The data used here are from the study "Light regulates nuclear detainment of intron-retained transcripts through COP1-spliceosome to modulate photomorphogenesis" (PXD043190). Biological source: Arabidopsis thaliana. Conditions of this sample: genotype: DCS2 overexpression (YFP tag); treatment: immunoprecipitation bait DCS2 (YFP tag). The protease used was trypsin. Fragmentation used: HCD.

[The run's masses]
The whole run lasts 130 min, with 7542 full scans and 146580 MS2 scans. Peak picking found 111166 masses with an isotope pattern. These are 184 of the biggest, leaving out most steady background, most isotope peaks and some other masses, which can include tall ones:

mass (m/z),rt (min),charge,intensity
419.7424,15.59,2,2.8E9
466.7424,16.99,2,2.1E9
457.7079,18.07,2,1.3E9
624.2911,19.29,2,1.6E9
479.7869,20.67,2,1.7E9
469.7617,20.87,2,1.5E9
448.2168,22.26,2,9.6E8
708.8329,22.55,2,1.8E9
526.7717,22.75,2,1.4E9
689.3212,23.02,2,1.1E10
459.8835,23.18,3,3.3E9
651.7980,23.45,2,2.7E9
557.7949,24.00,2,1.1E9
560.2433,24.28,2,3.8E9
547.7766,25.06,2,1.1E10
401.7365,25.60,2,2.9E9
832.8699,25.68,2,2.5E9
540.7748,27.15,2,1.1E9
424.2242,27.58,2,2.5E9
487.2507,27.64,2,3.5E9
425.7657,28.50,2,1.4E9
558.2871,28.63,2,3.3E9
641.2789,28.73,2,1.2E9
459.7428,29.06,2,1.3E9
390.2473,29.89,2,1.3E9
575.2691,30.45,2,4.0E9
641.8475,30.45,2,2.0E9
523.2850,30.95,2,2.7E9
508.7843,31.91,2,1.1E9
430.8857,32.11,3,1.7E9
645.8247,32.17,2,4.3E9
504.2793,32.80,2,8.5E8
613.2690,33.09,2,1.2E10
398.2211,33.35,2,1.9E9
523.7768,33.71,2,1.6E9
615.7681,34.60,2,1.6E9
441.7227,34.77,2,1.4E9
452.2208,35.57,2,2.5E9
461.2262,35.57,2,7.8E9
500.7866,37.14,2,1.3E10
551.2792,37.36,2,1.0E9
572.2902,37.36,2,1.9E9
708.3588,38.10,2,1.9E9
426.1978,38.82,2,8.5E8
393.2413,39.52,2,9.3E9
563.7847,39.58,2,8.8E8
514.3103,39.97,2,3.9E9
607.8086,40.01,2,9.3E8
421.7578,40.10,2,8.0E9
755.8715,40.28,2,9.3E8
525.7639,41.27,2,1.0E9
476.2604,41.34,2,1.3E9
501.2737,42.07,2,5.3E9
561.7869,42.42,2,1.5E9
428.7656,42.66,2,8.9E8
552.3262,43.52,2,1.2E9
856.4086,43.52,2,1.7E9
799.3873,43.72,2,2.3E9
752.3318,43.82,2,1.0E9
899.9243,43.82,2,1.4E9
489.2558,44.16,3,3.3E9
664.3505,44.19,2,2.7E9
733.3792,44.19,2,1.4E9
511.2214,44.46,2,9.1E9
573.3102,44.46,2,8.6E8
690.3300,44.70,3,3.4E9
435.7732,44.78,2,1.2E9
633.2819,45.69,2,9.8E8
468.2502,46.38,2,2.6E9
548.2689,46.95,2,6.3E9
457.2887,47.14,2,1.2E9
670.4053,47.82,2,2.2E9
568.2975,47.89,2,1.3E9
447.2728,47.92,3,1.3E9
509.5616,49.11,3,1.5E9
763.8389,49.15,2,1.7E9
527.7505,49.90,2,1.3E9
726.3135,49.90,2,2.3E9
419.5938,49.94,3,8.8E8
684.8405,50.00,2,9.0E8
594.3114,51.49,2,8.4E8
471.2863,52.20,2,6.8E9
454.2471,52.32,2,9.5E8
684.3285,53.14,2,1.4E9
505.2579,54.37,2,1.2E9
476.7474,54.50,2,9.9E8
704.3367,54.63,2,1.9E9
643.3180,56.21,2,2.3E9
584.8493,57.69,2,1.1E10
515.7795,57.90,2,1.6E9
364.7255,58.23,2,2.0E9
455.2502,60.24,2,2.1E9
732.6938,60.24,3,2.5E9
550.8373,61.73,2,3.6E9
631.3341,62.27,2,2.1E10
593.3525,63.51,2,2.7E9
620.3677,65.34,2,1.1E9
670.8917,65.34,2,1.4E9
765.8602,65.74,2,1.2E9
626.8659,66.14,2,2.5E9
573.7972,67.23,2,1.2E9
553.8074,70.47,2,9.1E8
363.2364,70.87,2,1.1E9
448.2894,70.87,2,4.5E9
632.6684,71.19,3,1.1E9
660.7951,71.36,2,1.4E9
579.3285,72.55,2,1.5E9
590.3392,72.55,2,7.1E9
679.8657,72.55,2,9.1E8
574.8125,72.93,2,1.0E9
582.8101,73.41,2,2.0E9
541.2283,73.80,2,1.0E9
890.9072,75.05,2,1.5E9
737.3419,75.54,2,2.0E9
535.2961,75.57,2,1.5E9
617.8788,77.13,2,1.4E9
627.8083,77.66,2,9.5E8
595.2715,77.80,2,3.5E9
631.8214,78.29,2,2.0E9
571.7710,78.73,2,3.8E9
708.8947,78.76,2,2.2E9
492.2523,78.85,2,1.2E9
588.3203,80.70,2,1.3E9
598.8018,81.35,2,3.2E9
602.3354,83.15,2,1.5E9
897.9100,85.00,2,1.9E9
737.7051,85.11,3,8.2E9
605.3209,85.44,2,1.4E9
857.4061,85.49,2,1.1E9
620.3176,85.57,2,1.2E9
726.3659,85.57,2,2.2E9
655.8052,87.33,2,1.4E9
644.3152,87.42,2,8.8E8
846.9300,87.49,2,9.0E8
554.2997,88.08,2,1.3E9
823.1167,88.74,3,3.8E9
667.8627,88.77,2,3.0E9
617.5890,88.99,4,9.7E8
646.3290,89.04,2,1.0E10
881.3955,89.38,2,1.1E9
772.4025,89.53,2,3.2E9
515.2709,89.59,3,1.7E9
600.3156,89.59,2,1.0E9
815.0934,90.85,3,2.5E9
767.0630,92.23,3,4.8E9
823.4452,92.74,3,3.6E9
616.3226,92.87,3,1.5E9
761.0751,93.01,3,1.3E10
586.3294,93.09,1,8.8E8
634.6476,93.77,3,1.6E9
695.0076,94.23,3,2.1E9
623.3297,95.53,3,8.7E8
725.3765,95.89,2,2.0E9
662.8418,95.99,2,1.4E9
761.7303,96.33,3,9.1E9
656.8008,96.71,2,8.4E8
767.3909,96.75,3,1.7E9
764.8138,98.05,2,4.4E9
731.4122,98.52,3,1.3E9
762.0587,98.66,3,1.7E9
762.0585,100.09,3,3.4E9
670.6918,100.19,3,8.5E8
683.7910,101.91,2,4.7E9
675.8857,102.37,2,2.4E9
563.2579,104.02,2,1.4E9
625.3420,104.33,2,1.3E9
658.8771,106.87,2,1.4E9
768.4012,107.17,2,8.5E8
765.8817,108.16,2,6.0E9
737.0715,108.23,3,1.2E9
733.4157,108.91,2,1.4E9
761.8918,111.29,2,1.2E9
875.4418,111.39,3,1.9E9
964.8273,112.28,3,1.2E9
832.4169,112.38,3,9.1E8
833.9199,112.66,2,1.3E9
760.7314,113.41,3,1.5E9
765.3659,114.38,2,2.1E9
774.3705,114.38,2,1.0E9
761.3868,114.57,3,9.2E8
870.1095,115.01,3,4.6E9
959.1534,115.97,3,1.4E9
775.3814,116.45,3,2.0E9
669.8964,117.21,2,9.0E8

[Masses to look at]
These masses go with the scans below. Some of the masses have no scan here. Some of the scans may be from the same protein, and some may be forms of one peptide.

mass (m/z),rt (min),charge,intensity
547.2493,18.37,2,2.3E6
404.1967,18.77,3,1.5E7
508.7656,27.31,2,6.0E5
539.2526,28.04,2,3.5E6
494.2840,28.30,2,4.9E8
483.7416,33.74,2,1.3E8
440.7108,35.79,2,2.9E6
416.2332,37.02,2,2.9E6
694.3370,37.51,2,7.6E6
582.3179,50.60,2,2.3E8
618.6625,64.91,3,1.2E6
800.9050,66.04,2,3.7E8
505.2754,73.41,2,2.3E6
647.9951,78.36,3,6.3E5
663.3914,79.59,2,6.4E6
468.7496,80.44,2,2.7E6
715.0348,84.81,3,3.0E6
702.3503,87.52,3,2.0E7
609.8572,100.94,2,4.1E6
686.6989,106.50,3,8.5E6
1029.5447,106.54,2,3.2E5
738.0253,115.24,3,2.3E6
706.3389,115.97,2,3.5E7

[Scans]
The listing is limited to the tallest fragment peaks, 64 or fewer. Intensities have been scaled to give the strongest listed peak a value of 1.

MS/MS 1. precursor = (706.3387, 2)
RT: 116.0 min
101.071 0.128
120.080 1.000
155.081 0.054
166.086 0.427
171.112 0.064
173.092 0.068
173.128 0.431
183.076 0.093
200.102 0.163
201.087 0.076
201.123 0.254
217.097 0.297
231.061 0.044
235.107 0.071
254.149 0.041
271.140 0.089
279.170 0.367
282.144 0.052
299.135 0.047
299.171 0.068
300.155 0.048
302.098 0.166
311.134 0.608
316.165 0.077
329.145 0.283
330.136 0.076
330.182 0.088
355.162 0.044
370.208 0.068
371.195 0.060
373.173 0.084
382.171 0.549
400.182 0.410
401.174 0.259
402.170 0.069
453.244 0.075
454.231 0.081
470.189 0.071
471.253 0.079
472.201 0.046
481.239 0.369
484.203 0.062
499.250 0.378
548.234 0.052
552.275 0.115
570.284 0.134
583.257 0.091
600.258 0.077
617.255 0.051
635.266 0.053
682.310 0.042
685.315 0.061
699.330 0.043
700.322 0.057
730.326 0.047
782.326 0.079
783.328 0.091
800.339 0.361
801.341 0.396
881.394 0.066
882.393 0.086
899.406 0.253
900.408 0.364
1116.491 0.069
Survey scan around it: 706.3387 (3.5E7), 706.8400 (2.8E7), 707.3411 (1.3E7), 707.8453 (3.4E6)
Best candidate: EAQAVADDVFSLF (0.99)
From: ATP synthase gamma chain 1, chloroplastic (ATPC1, Q01908)
Peak annotations: 166.086 (y1); 279.170 (y2); 201.087 (b2); 329.145 (b3); 400.182 (b4); 499.250 (b5); 570.284 (b6); 685.315 (b7); 800.339 (b8); 899.406 (b9); 183.076 (b2-H2O); 311.134 (b3-H2O); 382.171 (b4-H2O); 481.239 (b5-H2O); 552.275 (b6-H2O); 782.326 (b8-H2O); 881.394 (b9-H2O); 1116.491 (b11-NH3); 173.092 (a2); 471.253 (a5); 171.112 (int AV); 173.128 (int SL-CO); 200.102 (int AQ); 201.123 (int SL); 217.097 (int FS-H2O); 231.061 (int DD); 235.107 (int FS); 271.140 (int AQA); 299.171 (int QAV); 302.098 (int ADD); 370.208 (int AQAV); 101.071 (imm(Q)); 120.080 (imm(F))

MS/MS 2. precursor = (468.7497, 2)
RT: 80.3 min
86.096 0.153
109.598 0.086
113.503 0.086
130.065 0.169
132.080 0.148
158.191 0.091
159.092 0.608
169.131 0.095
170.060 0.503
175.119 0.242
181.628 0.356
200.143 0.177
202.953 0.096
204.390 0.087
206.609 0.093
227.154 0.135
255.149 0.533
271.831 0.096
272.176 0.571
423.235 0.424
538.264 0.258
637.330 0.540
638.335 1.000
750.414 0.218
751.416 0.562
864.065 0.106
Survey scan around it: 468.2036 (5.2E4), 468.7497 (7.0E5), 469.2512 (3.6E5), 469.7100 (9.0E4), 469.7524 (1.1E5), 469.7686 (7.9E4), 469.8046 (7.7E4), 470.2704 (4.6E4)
Best candidate: WLVDTFR (0.99)
From: Acetolactate synthase small subunit 1, chloroplastic (AHASS1, Q93YZ7)
Peak annotations: 175.119 (y1); 423.235 (y3); 538.264 (y4); 637.330 (y5); 750.414 (y6); 272.176 (a2); 86.096 (imm(L/I)); 159.092 (imm(W))

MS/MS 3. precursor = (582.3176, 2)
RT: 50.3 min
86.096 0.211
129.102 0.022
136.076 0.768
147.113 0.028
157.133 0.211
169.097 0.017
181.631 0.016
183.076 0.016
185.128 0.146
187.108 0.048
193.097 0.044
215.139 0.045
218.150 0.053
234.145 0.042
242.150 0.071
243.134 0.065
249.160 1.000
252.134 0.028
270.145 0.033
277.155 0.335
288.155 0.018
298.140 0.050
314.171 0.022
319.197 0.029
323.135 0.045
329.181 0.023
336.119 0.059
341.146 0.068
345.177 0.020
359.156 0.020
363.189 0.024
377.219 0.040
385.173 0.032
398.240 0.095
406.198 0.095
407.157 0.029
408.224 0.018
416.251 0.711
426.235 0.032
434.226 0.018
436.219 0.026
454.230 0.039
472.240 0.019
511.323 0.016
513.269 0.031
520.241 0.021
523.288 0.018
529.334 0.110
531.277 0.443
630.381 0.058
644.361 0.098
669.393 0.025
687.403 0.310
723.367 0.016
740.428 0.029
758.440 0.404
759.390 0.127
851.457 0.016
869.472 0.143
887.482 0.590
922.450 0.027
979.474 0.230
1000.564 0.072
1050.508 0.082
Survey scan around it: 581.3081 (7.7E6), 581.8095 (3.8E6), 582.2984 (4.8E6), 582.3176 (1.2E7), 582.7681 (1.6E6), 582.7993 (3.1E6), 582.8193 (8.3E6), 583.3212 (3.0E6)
Best candidate: YLEAGTLPTAK (0.99)
From: ATP synthase gamma chain 1, chloroplastic (ATPC1, Q01908)
Peak annotations: 147.113 (y1); 218.150 (y2); 319.197 (y3); 416.251 (y4); 529.334 (y5); 630.381 (y6); 687.403 (y7); 758.440 (y8); 887.482 (y9); 1000.564 (y10); 277.155 (b2); 406.198 (b3); 129.102 (y1-H2O); 398.240 (y4-H2O); 511.323 (y5-H2O); 669.393 (y7-H2O); 740.428 (y8-H2O); 869.472 (y9-H2O); 249.160 (a2); 215.139 (int TL); 243.134 (int LE); 252.134 (int PTA-H2O); 270.145 (int PTA); 314.171 (int LEA); 359.156 (int EAGT); 86.096 (imm(L/I)); 136.076 (imm(Y))

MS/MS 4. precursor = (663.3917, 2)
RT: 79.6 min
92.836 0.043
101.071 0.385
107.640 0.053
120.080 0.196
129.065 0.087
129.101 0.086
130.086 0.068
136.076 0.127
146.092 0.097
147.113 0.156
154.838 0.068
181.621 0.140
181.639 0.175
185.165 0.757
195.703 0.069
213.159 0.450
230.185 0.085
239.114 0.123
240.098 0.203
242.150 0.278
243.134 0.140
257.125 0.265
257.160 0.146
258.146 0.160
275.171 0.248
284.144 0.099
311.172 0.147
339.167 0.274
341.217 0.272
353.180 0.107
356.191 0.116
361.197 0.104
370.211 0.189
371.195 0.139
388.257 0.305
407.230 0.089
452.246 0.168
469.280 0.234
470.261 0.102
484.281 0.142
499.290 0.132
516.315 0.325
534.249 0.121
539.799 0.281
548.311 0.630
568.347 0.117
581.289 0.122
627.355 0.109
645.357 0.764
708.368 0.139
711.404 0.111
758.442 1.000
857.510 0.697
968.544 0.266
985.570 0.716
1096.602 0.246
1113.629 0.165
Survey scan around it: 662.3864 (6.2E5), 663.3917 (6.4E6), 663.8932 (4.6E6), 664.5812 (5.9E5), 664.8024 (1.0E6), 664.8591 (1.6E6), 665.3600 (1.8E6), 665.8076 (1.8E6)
Best candidate: VLQQVIEQLQK (0.99)
From: Acetolactate synthase small subunit 1, chloroplastic (AHASS1, Q93YZ7)
Peak annotations: 147.113 (y1); 275.171 (y2); 388.257 (y3); 516.315 (y4); 645.357 (y5); 758.442 (y6); 857.510 (y7); 985.570 (y8); 1113.629 (y9); 213.159 (b2); 341.217 (b3); 469.280 (b4); 568.347 (b5); 129.101 (y1-H2O); 130.086 (y1-NH3); 257.160 (y2-H2O); 258.146 (y2-NH3); 499.290 (y4-NH3); 968.544 (y8-NH3); 484.281 (y8-H2O^2+); 1096.602 (y9-NH3); 548.311 (y9-H2O^2+); 452.246 (b4-NH3); 185.165 (a2); 242.150 (int LQ); 243.134 (int IE); 257.125 (int QQ); 353.180 (int IEQ-H2O); 356.191 (int QQV); 370.211 (int LQQ); 371.195 (int IEQ); 470.261 (int QVIE); 101.071 (imm(Q))

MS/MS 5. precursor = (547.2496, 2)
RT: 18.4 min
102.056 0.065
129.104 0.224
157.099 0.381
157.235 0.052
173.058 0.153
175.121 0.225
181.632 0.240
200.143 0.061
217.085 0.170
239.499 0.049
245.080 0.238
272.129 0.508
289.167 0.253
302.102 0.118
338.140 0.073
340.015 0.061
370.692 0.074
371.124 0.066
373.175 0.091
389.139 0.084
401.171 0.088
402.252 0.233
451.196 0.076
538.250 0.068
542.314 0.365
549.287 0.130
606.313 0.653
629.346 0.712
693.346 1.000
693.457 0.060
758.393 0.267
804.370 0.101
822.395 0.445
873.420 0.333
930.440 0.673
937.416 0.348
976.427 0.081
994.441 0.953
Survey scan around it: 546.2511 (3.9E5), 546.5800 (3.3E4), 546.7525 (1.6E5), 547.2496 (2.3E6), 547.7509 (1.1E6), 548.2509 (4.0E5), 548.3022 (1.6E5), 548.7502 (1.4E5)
Best candidate: VGDESGM(ox)INR (0.99)
From: Acetolactate synthase small subunit 1, chloroplastic (AHASS1, Q93YZ7)
Peak annotations: 175.121 (y1); 289.167 (y2); 402.252 (y3); 549.287 (y4); 606.313 (y5); 693.346 (y6); 822.395 (y7); 937.416 (y8); 994.441 (y9); 157.099 (b2); 272.129 (b3); 401.171 (b4); 542.314 (y5-CH4SO); 629.346 (y6-CH4SO); 758.393 (y7-CH4SO); 804.370 (y7-H2O); 873.420 (y8-CH4SO); 930.440 (y9-CH4SO); 976.427 (y9-H2O); 129.104 (a2); 373.175 (a4); 538.250 (p-H2O^2+); 173.058 (int GD); 217.085 (int ES); 245.080 (int DE); 302.102 (int GDE); 389.139 (int GDES); 102.056 (imm(E))

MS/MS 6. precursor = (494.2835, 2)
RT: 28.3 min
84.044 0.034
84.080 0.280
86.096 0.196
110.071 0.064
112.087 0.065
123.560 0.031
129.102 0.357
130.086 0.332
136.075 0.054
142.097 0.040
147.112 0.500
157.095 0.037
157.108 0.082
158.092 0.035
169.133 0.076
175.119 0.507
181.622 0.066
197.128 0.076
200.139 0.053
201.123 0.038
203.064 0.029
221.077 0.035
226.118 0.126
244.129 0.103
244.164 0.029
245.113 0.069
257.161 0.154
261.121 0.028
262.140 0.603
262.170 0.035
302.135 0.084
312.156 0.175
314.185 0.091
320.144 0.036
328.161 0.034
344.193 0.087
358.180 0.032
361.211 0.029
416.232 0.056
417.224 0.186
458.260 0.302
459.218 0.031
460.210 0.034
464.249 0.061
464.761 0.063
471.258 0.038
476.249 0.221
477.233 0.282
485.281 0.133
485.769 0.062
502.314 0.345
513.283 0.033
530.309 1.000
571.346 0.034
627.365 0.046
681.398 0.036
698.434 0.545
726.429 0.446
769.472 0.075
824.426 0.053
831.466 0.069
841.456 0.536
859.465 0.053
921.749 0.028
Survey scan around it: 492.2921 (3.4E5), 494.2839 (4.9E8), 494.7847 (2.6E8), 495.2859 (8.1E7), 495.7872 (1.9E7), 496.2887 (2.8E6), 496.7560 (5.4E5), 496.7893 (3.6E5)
Best candidate: RPYIPVDK (0.99)
From: ATP synthase gamma chain 1, chloroplastic (ATPC1, Q01908)
Peak annotations: 147.112 (y1); 262.140 (y2); 361.211 (y3); 458.260 (y4); 571.346 (y5); 831.466 (y7); 416.232 (y7^2+); 417.224 (b3); 530.309 (b4); 627.365 (b5); 314.185 (b5^2+); 726.429 (b6); 841.456 (b7); 129.102 (y1-H2O); 130.086 (y1-NH3); 244.129 (y2-H2O); 245.113 (y2-NH3); 513.283 (b4-NH3); 824.426 (b7-NH3); 502.314 (a4); 698.434 (a6); 485.281 (p-H2O^2+); 485.769 (p-NH3^2+); 169.133 (int PV-CO); 197.128 (int PV); 261.121 (int PY); 312.156 (int PVD); 471.258 (int PYIP); 84.080 (imm(K-NH3)); 86.096 (imm(L/I)); 112.087 (imm(R-NH3)); 136.075 (imm(Y))

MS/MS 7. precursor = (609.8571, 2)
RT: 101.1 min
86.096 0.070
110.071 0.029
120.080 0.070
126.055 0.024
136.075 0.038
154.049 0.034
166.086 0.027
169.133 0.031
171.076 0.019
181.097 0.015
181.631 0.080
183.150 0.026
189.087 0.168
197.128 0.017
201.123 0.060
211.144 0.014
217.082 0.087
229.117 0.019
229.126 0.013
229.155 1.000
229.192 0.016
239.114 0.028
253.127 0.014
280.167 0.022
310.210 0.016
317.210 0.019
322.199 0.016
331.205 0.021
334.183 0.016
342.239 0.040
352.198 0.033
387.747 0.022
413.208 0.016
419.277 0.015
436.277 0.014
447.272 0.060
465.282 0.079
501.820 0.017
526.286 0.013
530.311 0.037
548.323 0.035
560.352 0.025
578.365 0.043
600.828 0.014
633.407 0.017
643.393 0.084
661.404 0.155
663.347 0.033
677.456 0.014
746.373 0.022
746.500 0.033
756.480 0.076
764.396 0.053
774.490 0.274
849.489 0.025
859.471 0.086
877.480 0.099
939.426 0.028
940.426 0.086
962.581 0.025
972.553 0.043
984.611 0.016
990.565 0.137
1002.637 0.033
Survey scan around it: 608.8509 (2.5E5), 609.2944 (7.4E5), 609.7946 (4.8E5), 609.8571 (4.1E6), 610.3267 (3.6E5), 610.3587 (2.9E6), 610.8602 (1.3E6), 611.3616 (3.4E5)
Best candidate: SEPVIHTLLPL (0.99)
From: ATP synthase gamma chain 1, chloroplastic (ATPC1, Q01908)
Peak annotations: 229.155 (y2); 342.239 (y3); 1002.637 (y9); 501.820 (y9^2+); 217.082 (b2); 413.208 (b4); 526.286 (b5); 663.347 (b6); 764.396 (b7); 877.480 (b8); 990.565 (b9); 211.144 (y2-H2O); 859.471 (b8-H2O); 972.553 (b9-H2O); 189.087 (a2); 849.489 (a8); 169.133 (int PV-CO); 197.128 (int PV); 239.114 (int HT); 310.210 (int PVI); 352.198 (int IHT); 447.272 (int PVIH); 465.282 (int IHTL); 548.323 (int PVIHT); 661.404 (int PVIHTL); 86.096 (imm(L/I)); 110.071 (imm(H))

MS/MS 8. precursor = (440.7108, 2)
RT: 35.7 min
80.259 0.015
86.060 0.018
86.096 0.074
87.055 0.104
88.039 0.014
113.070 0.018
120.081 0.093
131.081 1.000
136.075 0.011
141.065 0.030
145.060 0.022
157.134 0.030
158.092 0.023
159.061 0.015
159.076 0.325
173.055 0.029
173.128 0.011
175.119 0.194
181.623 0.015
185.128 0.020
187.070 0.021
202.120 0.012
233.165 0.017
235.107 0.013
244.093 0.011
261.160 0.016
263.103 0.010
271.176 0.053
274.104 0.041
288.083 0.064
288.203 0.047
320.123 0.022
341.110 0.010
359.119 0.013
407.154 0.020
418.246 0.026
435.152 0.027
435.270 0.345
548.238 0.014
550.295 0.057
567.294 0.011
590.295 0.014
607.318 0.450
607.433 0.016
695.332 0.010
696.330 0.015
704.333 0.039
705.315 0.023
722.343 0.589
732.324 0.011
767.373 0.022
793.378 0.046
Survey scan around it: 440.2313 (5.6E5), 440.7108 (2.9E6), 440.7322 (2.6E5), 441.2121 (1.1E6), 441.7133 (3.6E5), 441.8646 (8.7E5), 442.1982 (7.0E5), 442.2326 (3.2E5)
Best candidate: SADGDFLR (0.99)
From: Protein disulfide-isomerase 5-4 (PDIL5-4, Q9T042)
Peak annotations: 175.119 (y1); 288.203 (y2); 435.270 (y3); 550.295 (y4); 607.318 (y5); 722.343 (y6); 793.378 (y7); 159.076 (b2); 274.104 (b3); 158.092 (y1-NH3); 271.176 (y2-NH3); 418.246 (y3-NH3); 590.295 (y5-NH3); 704.333 (y6-H2O); 705.315 (y6-NH3); 141.065 (b2-H2O); 131.081 (a2); 145.060 (int DG-CO); 173.055 (int DG); 187.070 (int AD); 233.165 (int FL-CO); 235.107 (int DF-CO); 244.093 (int ADG); 261.160 (int FL); 263.103 (int DF); 288.083 (int DGD); 320.123 (int GDF); 359.119 (int ADGD); 435.152 (int DGDF); 86.096 (imm(L/I)); 88.039 (imm(D)); 120.081 (imm(F))

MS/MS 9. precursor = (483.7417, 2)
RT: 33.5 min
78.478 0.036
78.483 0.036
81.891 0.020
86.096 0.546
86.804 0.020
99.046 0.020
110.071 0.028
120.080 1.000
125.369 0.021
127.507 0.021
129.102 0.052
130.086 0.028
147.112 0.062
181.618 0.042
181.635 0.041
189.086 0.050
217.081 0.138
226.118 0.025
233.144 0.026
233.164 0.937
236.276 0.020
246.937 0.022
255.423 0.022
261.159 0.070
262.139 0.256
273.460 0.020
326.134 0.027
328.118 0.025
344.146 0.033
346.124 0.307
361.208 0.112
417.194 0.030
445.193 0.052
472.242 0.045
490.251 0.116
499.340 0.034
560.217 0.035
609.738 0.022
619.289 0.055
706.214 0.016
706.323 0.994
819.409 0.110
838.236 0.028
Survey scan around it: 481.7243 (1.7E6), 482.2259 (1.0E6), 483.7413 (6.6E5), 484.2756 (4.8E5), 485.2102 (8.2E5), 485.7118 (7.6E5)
Best candidate: FISEEVDK (0.99)
From: ATP synthase gamma chain 1, chloroplastic (ATPC1, Q01908)
Peak annotations: 147.112 (y1); 262.139 (y2); 361.208 (y3); 490.251 (y4); 619.289 (y5); 706.323 (y6); 819.409 (y7); 261.159 (b2); 129.102 (y1-H2O); 130.086 (y1-NH3); 472.242 (y4-H2O); 233.164 (a2); 189.086 (int SE-CO); 217.081 (int SE); 326.134 (int EVD-H2O); 344.146 (int EVD); 346.124 (int SEE); 445.193 (int SEEV); 86.096 (imm(L/I)); 120.080 (imm(F))

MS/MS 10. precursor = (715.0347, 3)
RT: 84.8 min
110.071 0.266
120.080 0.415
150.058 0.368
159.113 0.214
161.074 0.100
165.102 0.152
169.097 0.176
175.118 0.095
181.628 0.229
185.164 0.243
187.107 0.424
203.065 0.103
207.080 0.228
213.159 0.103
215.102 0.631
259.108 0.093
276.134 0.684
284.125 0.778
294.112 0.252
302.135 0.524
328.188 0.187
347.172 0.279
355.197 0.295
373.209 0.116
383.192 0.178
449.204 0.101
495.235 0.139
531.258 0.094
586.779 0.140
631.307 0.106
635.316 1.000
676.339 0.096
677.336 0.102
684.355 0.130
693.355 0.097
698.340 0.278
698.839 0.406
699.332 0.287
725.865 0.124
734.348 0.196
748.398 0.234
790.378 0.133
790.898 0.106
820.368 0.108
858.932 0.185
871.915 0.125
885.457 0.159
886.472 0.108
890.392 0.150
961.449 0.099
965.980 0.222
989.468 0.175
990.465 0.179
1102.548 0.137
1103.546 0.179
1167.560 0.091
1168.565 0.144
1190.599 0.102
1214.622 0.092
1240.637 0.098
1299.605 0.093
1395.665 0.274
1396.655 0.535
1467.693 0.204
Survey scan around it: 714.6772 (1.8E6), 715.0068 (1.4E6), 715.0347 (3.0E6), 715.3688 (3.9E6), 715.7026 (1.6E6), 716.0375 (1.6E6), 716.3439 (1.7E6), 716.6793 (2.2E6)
Best candidate: LVDVHEVHDLTHLPFSER (0.99)
From: Acetolactate synthase small subunit 1, chloroplastic (AHASS1, Q93YZ7)
Peak annotations: 175.118 (y1); 635.316 (y5); 748.398 (y6); 885.457 (y7); 1214.622 (y10); 676.339 (y11^2+); 725.865 (y12^2+); 858.932 (y14^2+); 965.980 (y16^2+); 677.336 (y17^3+); 213.159 (b2); 328.188 (b3); 693.355 (b6); 1240.637 (b11-H2O); 185.164 (a2); 110.071 (imm(H)); 120.080 (imm(F))

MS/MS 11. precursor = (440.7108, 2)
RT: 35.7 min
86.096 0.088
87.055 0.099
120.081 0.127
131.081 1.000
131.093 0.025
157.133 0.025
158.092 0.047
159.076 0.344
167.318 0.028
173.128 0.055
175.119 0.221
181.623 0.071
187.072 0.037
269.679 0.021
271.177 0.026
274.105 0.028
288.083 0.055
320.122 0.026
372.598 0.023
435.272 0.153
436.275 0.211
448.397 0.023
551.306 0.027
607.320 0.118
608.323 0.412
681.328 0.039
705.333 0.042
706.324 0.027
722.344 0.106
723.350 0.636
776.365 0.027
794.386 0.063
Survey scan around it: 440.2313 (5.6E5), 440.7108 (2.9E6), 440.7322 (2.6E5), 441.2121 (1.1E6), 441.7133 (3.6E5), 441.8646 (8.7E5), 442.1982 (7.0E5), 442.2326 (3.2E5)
Same precursor as scan 8 and at about the same time. Shared peaks include scan 8's b2, b3, y1, y3, y5 and y6.
Best candidate: SADGDFLR (0.90)
From: Protein disulfide-isomerase 5-4 (PDIL5-4, Q9T042)
Peak annotations: 175.119 (y1); 435.272 (y3); 607.320 (y5); 722.344 (y6); 159.076 (b2); 274.105 (b3); 158.092 (y1-NH3); 271.177 (y2-NH3); 131.081 (a2); 187.072 (int AD); 288.083 (int DGD); 320.122 (int GDF); 86.096 (imm(L/I)); 120.081 (imm(F))

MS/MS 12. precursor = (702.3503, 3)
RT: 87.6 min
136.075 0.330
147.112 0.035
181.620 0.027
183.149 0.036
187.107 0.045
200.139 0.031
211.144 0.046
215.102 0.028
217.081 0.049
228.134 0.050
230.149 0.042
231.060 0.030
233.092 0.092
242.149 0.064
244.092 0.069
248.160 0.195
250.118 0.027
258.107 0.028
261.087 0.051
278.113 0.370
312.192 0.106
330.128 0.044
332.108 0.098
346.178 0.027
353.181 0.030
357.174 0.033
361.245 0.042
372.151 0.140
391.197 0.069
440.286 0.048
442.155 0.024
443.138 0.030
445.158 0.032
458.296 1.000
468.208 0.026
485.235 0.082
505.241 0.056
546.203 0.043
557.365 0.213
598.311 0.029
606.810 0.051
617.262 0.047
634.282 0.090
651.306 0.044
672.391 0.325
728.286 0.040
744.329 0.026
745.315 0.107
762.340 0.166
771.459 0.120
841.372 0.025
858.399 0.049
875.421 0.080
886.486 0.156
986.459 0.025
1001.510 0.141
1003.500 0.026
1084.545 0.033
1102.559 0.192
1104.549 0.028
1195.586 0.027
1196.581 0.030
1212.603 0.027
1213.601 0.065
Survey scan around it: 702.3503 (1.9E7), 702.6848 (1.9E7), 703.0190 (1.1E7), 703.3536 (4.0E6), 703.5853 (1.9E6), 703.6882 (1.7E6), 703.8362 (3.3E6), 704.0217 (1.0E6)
Best candidate: YNINEQLQTDDVDVPLTK (0.99)
From: ATP synthase gamma chain 1, chloroplastic (ATPC1, Q01908)
Peak annotations: 147.112 (y1); 248.160 (y2); 361.245 (y3); 458.296 (y4); 557.365 (y5); 672.391 (y6); 771.459 (y7); 886.486 (y8); 1001.510 (y9); 1102.559 (y10); 278.113 (b2); 391.197 (b3); 505.241 (b4); 634.282 (b5); 762.340 (b6); 875.421 (b7); 230.149 (y2-H2O); 440.286 (y4-H2O); 1084.545 (y10-H2O); 1212.603 (y11-H2O); 1213.601 (y11-NH3); 606.810 (y11-H2O^2+); 261.087 (b2-NH3); 744.329 (b6-H2O); 745.315 (b6-NH3); 858.399 (b7-NH3); 986.459 (b8-NH3); 250.118 (a2); 183.149 (int PL-CO); 187.107 (int DV-CO); 200.139 (int NI-CO); 211.144 (int PL); 215.102 (int DV); 217.081 (int TD); 228.134 (int NI); 231.060 (int DD); 242.149 (int QL); 244.092 (int NE); 258.107 (int EQ); 312.192 (int PLT); 330.128 (int DDV); 332.108 (int TDD); 357.174 (int INE); 372.151 (int NEQ); 445.158 (int DDVD); 485.235 (int INEQ); 136.075 (imm(Y))

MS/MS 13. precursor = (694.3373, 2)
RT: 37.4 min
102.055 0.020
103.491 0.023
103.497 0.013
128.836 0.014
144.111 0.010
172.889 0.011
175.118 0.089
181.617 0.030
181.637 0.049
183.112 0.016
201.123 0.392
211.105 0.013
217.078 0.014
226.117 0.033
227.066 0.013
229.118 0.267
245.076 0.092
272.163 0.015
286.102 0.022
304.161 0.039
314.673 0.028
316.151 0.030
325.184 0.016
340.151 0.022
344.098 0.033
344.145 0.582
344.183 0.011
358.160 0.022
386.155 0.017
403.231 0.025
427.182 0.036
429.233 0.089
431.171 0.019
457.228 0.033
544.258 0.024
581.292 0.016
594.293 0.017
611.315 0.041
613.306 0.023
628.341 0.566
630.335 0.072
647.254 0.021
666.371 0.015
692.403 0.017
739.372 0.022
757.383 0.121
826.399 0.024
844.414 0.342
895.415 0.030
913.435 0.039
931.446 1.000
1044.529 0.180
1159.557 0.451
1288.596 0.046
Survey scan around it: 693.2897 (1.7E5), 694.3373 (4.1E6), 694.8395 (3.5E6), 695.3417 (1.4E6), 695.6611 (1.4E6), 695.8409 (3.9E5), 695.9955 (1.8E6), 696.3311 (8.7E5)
Best candidate: VEDISSEPQVER (0.99)
From: Acetolactate synthase small subunit 1, chloroplastic (AHASS1, Q93YZ7)
Peak annotations: 175.118 (y1); 304.161 (y2); 403.231 (y3); 628.341 (y5); 757.383 (y6); 844.414 (y7); 931.446 (y8); 1044.529 (y9); 1159.557 (y10); 1288.596 (y11); 229.118 (b2); 344.145 (b3); 457.228 (b4); 544.258 (b5); 611.315 (y5-NH3); 739.372 (y6-H2O); 826.399 (y7-H2O); 913.435 (y8-H2O); 211.105 (b2-H2O); 201.123 (a2); 316.151 (a3); 429.233 (a4); 226.117 (int PQ); 227.066 (int ED-H2O); 245.076 (int ED); 325.184 (int PQV); 340.151 (int EDI-H2O); 358.160 (int EDI); 102.055 (imm(E))

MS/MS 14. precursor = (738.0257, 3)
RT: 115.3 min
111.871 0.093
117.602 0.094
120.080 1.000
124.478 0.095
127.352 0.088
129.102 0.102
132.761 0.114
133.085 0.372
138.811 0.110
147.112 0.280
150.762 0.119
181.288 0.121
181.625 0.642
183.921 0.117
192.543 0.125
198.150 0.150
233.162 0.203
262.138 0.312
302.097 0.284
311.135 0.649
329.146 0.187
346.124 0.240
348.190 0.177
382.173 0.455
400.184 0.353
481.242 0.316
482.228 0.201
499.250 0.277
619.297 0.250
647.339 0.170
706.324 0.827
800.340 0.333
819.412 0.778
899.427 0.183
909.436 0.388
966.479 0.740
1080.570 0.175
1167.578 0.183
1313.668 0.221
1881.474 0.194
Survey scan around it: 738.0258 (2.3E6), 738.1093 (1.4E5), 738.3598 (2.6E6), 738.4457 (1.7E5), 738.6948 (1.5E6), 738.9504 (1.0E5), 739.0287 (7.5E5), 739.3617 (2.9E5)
Relative to scan 1, the neutral mass is about 800.39 Da heavier. Recurring here: that scan's b3, b4, b5, b8 and b9. Moved by the same mass: that scan's y1 to 966.479 (y8 here).
Best candidate: EAQAVADDVFSLFISEEVDK (0.99)
From: ATP synthase gamma chain 1, chloroplastic (ATPC1, Q01908)
Peak annotations: 147.112 (y1); 262.138 (y2); 619.297 (y5); 706.324 (y6); 819.412 (y7); 966.479 (y8); 1313.668 (y11); 329.146 (b3); 400.184 (b4); 499.250 (b5); 800.340 (b8); 899.427 (b9); 129.102 (y1-H2O); 311.135 (b3-H2O); 382.173 (b4-H2O); 481.242 (b5-H2O); 482.228 (b5-NH3); 302.097 (int ADD); 346.124 (int SEE); 348.190 (int FSL); 120.080 (imm(F))

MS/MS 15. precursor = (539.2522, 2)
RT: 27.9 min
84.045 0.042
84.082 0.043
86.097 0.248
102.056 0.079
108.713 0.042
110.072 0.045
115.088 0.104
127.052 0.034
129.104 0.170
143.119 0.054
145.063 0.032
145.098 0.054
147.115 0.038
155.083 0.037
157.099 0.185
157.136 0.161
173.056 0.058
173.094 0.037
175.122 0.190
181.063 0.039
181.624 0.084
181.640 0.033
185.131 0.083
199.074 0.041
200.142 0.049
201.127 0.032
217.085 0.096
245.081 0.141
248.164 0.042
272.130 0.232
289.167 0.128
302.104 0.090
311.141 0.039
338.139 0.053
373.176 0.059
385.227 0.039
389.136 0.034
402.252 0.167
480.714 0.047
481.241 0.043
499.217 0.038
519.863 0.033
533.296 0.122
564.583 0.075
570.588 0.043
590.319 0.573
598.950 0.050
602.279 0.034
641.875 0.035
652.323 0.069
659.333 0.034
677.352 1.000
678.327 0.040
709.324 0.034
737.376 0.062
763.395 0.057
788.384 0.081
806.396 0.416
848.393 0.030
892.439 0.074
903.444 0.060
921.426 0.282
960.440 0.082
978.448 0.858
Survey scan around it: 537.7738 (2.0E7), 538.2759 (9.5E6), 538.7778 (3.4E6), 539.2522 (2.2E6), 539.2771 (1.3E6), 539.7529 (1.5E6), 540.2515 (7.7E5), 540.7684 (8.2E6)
Against scan 5, this peptide measures about 15.99 Da lighter. The peaks in common include that scan's b2, b3, y1, y2 and y3. Shifted by that mass: that scan's y4 to 533.296, y5 to 590.319, y6 to 677.352, y7 to 806.396, y8 to 921.426.
Best candidate: VGDESGMINR (0.99)
From: Acetolactate synthase small subunit 1, chloroplastic (AHASS1, Q93YZ7)
Peak annotations: 175.122 (y1); 289.167 (y2); 402.252 (y3); 533.296 (y4); 590.319 (y5); 677.352 (y6); 806.396 (y7); 921.426 (y8); 978.448 (y9); 157.099 (b2); 272.130 (b3); 385.227 (y3-NH3); 788.384 (y7-H2O); 960.440 (y9-H2O); 129.104 (a2); 127.052 (int SG-H2O); 145.063 (int SG); 199.074 (int ES-H2O); 217.085 (int ES); 245.081 (int DE); 302.104 (int GDE); 389.136 (int GDES); 84.045 (imm(E-H2O)); 86.097 (imm(L/I)); 102.056 (imm(E))

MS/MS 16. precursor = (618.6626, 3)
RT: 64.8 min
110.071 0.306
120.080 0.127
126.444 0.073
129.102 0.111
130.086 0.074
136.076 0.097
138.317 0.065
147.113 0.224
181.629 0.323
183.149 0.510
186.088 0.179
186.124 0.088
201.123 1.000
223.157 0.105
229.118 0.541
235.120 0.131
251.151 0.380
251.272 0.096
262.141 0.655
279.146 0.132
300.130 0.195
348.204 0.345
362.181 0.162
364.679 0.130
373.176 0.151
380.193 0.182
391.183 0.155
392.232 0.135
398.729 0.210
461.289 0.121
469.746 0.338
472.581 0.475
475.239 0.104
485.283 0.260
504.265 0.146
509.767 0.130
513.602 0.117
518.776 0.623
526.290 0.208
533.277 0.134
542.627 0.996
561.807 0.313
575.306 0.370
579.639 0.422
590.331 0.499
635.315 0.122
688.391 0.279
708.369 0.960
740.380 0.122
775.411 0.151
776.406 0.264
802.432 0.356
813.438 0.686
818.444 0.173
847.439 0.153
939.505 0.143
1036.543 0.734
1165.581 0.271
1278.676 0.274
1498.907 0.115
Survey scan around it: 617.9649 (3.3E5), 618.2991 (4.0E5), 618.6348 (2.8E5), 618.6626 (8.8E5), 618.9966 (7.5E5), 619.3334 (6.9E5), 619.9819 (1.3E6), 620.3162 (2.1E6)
Best candidate: VEPIHLEPHNLALEDK (0.99)
From: Protein disulfide-isomerase 5-4 (PDIL5-4, Q9T042)
Peak annotations: 147.113 (y1); 262.141 (y2); 391.183 (y3); 504.265 (y4); 575.306 (y5); 688.391 (y6); 802.432 (y7); 1036.543 (y9); 518.776 (y9^2+); 1165.581 (y10); 1278.676 (y11); 708.369 (y12^2+); 813.438 (y14^2+); 542.627 (y14^3+); 229.118 (b2); 818.444 (b7); 129.102 (y1-H2O); 130.086 (y1-NH3); 373.176 (y3-H2O); 509.767 (y9-H2O^2+); 201.123 (a2); 223.157 (int IH-CO); 235.120 (int PH); 251.151 (int IH); 348.204 (int PIH); 362.181 (int HLE-H2O); 380.193 (int HLE); 461.289 (int PIHL); 590.331 (int PIHLE); 110.071 (imm(H))

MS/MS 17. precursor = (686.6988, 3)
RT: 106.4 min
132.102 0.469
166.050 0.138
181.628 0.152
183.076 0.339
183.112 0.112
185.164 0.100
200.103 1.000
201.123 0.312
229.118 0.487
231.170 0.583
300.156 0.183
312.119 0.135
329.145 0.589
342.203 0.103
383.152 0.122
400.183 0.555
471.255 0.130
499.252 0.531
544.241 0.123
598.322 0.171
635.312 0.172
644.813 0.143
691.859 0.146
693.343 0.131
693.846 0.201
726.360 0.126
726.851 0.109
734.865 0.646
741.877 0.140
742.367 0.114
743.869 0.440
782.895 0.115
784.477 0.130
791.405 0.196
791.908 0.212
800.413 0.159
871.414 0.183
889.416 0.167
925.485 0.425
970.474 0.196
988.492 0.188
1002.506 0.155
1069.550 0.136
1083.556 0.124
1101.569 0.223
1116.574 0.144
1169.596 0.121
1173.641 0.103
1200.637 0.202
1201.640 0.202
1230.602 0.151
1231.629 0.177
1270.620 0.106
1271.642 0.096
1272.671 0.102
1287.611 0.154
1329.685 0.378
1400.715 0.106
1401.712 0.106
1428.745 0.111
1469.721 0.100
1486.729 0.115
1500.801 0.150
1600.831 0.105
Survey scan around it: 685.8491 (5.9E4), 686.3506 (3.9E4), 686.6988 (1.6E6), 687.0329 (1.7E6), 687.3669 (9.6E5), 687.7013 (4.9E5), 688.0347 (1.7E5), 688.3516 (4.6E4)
Best candidate: AQEAVVNGRPFSETLVEVL (0.99)
From: ATP synthase gamma chain 1, chloroplastic (ATPC1, Q01908)
Peak annotations: 132.102 (y1); 231.170 (y2); 200.103 (b2); 329.145 (b3); 400.183 (b4); 499.252 (b5); 598.322 (b6); 925.485 (b9); 1169.596 (b11); 693.343 (b13^2+); 1486.729 (b14); 743.869 (b14^2+); 800.413 (b15^2+); 342.203 (y3-H2O); 183.076 (b2-NH3); 312.119 (b3-NH3); 383.152 (b4-NH3); 734.865 (b14-H2O^2+); 791.405 (b15-H2O^2+); 471.255 (a5); 201.123 (int VE-CO); 229.118 (int VE); 300.156 (int EAV); 693.846 (b13^2+ M+1); 791.908 (b15-H2O^2+ M+1)

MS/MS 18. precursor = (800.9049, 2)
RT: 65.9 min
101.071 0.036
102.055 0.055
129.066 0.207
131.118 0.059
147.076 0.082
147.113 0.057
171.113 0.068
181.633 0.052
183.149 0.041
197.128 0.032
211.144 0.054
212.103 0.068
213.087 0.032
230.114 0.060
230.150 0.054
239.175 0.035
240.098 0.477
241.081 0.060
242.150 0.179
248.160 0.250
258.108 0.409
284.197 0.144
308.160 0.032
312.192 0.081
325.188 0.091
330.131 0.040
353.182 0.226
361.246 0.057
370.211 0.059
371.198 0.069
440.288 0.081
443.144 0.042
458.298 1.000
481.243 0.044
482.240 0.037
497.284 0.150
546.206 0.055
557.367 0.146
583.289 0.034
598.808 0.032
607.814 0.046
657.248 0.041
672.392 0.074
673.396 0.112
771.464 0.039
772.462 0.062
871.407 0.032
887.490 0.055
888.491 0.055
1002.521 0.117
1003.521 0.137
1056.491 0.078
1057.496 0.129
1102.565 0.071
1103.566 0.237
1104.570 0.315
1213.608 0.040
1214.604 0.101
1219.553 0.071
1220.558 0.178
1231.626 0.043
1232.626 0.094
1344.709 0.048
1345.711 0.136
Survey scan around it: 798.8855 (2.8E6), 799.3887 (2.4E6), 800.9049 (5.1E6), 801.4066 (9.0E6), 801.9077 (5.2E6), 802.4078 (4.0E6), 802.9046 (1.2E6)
Compared with scan 12, this peptide measures about 504.23 Da lighter. The peaks in common include that scan's y1, y2, y3, y4, y5, y6, y7 and y10. Shifted by that mass: that scan's b6 to 258.108 (b2 here), b7 to 371.198 (b3 here).
Best candidate: EQLQTDDVDVPLTK (0.99)
From: ATP synthase gamma chain 1, chloroplastic (ATPC1, Q01908)
Peak annotations: 147.113 (y1); 248.160 (y2); 361.246 (y3); 458.298 (y4); 557.367 (y5); 672.392 (y6); 771.464 (y7); 1102.565 (y10); 258.108 (b2); 371.198 (b3); 230.150 (y2-H2O); 440.288 (y4-H2O); 1213.608 (y11-NH3); 240.098 (b2-H2O); 241.081 (b2-NH3); 353.182 (b3-H2O); 481.243 (b4-H2O); 102.055 (a1); 230.114 (a2); 183.149 (int PL-CO); 197.128 (int VP); 211.144 (int PL); 242.150 (int QL); 312.192 (int PLT); 330.131 (int DDV); 370.211 (int QLQ); 101.071 (imm(Q))

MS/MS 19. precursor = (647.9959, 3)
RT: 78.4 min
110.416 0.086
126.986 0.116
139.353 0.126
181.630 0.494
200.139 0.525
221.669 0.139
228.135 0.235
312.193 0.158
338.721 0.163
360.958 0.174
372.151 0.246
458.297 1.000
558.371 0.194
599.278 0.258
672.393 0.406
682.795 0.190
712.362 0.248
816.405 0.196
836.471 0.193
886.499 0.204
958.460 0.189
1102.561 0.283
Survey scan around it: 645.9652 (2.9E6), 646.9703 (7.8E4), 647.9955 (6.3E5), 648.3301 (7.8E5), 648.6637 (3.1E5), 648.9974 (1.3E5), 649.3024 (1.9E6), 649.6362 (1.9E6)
Against scan 12, the neutral mass is about 163.06 Da lighter. Recurring here: scan 12's y4, y6 and y10. Moved by the same mass: scan 12's b3 to 228.135 (b2 here), b6 to 599.278 (b5 here), b7 to 712.362 (b6 here).
Best candidate: NINEQLQTDDVDVPLTK (0.90)
From: ATP synthase gamma chain 1, chloroplastic (ATPC1, Q01908)
Peak annotations: 458.297 (y4); 672.393 (y6); 1102.561 (y10); 228.135 (b2); 599.278 (b5); 712.362 (b6); 200.139 (a2); 312.193 (int PLT); 372.151 (int NEQ)

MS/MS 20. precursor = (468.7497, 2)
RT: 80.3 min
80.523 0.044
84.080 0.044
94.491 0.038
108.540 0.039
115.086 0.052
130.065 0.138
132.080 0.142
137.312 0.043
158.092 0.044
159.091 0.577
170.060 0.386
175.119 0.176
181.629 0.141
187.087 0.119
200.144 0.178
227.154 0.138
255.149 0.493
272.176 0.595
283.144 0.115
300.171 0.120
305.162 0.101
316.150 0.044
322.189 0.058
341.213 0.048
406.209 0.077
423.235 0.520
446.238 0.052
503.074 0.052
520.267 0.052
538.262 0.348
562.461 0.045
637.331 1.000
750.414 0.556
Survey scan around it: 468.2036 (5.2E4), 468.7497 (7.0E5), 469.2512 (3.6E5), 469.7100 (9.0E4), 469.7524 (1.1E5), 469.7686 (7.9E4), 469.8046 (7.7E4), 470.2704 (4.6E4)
The same precursor as scan 2 and at about the same time. Shared peaks include scan 2's y1, y3, y4, y5 and y6.
Best candidate: WLVDTFR (0.99)
From: Acetolactate synthase small subunit 1, chloroplastic (AHASS1, Q93YZ7)
Peak annotations: 175.119 (y1); 322.189 (y2); 423.235 (y3); 538.262 (y4); 637.331 (y5); 750.414 (y6); 300.171 (b2); 158.092 (y1-NH3); 305.162 (y2-NH3); 406.209 (y3-NH3); 272.176 (a2); 316.150 (int VDT); 159.091 (imm(W))

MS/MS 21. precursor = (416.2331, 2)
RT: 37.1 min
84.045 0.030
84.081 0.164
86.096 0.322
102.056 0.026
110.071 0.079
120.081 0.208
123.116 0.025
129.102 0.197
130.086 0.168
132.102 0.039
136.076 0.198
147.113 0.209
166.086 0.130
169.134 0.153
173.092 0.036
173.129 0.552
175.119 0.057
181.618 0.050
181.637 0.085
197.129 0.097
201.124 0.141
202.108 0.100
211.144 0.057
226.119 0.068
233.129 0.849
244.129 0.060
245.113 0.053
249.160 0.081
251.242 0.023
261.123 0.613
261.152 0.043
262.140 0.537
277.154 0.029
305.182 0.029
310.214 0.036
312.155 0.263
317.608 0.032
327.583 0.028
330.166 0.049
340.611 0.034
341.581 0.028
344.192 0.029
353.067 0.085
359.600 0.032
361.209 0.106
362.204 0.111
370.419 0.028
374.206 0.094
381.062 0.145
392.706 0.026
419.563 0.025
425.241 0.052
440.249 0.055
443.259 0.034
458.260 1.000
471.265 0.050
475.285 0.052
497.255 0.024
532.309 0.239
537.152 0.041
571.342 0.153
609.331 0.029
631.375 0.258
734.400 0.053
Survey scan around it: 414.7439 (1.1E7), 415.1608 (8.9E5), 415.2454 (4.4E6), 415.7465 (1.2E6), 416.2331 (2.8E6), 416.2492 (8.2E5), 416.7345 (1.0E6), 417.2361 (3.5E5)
Relative to scan 6, the neutral mass is about 156.10 Da lighter. Recurring here: scan 6's y1, y2, y3, y4 and y5. Moved by the same mass: that scan's b3 to 261.123 (b2 here), b4 to 374.206 (b3 here), b5 to 471.265 (b4 here).
Best candidate: PYIPVDK (0.99)
From: ATP synthase gamma chain 1, chloroplastic (ATPC1, Q01908)
Peak annotations: 147.113 (y1); 262.140 (y2); 361.209 (y3); 458.260 (y4); 571.342 (y5); 734.400 (y6); 261.123 (b2); 374.206 (b3); 471.265 (b4); 129.102 (y1-H2O); 130.086 (y1-NH3); 244.129 (y2-H2O); 245.113 (y2-NH3); 440.249 (y4-H2O); 233.129 (a2); 169.134 (int PV-CO); 197.129 (int PV); 211.144 (int IP); 249.160 (int YI-CO); 277.154 (int YI); 310.214 (int IPV); 312.155 (int PVD); 425.241 (int IPVD); 84.081 (imm(K-NH3)); 86.096 (imm(L/I)); 136.076 (imm(Y))

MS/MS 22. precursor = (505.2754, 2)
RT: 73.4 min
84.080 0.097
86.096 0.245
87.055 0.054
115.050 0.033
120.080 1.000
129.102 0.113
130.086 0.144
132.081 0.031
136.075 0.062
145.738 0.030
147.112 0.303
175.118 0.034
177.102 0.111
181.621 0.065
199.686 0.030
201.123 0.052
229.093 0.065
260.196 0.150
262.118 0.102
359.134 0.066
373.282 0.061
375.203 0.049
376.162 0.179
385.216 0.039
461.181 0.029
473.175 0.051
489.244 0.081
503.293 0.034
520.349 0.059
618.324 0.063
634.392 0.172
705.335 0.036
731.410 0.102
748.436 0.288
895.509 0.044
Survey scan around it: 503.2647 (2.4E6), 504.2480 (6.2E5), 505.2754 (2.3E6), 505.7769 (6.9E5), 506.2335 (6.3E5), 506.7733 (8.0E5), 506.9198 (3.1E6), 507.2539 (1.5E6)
Best candidate: GGFNNFIIK (0.99)
From: ATP synthase gamma chain 1, chloroplastic (ATPC1, Q01908)
Peak annotations: 147.112 (y1); 260.196 (y2); 373.282 (y3); 520.349 (y4); 634.392 (y5); 748.436 (y6); 895.509 (y7); 115.050 (b2); 262.118 (b3); 376.162 (b4); 129.102 (y1-H2O); 130.086 (y1-NH3); 731.410 (y6-NH3); 359.134 (b4-NH3); 473.175 (b5-NH3); 87.055 (a2); 229.093 (int NN); 375.203 (int NFI); 489.244 (int NNFI); 84.080 (imm(K-NH3)); 86.096 (imm(L/I)); 120.080 (imm(F))

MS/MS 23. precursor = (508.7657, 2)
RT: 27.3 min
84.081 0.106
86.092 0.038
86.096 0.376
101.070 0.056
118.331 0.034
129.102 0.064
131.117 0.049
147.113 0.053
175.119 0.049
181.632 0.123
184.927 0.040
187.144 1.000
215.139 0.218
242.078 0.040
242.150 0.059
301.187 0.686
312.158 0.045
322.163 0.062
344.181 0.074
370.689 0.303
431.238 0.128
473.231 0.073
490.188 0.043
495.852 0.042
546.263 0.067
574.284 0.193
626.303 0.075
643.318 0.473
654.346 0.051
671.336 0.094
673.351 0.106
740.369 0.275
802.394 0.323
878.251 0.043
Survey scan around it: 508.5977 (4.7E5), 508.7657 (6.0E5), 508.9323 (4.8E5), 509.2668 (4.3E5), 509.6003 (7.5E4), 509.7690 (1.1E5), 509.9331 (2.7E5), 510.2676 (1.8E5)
Best candidate: TIEVTGDPGK (0.99)
From: Acetolactate synthase small subunit 1, chloroplastic (AHASS1, Q93YZ7) (or a close relative)
Peak annotations: 147.113 (y1); 301.187 (y3); 473.231 (y5); 574.284 (y6); 673.351 (y7); 802.394 (y8); 215.139 (b2); 344.181 (b3); 129.102 (y1-H2O); 187.144 (a2); 84.081 (imm(K-NH3)); 86.096 (imm(L/I))

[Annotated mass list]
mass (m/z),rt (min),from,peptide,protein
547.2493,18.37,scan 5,VGDESGM(ox)INR,AHASS1
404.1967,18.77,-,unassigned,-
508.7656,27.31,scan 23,TIEVTGDPGK,AHASS1 (or a close relative)
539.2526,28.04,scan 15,VGDESGMINR,AHASS1
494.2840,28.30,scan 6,RPYIPVDK,ATPC1
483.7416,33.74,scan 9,FISEEVDK,ATPC1
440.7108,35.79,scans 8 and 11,SADGDFLR,PDIL5-4
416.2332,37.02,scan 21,PYIPVDK,ATPC1
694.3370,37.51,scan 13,VEDISSEPQVER,AHASS1
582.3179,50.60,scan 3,YLEAGTLPTAK,ATPC1
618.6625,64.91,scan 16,VEPIHLEPHNLALEDK,PDIL5-4
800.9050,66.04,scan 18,EQLQTDDVDVPLTK,ATPC1
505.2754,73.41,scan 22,GGFNNFIIK,ATPC1
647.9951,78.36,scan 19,NINEQLQTDDVDVPLTK,ATPC1
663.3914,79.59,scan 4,VLQQVIEQLQK,AHASS1
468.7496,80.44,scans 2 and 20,WLVDTFR,AHASS1
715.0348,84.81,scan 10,LVDVHEVHDLTHLPFSER,AHASS1
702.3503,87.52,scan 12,YNINEQLQTDDVDVPLTK,ATPC1
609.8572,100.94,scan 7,SEPVIHTLLPL,ATPC1
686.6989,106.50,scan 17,AQEAVVNGRPFSETLVEVL,ATPC1
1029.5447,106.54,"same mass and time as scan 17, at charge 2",AQEAVVNGRPFSETLVEVL,ATPC1
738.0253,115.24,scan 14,EAQAVADDVFSLFISEEVDK,ATPC1
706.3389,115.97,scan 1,EAQAVADDVFSLF,ATPC1

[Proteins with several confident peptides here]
- Scans 1, 3, 6, 7, 9, 12, 14, 17, 18, 19, 21 and 22: 12 peptides of ATP synthase gamma chain 1, chloroplastic (ATPC1, Q01908). These scans cover residues 84-120, 140-148, 180-218 and 232-242 of its 373 residues.
- Scans 2, 4, 5, 10, 13, 15, 20 and 23: 6 peptides of Acetolactate synthase small subunit 1, chloroplastic (AHASS1, Q93YZ7). These scans cover residues 93-102, 138-148, 155-166, 185-191, 203-212 and 384-401 of its 491 residues. 1 of the peptides could also come from a close relative.
- Scans 8, 11 and 16: 2 peptides of Protein disulfide-isomerase 5-4 (PDIL5-4, Q9T042). These scans cover residues 63-70 and 262-277 of its 480 residues.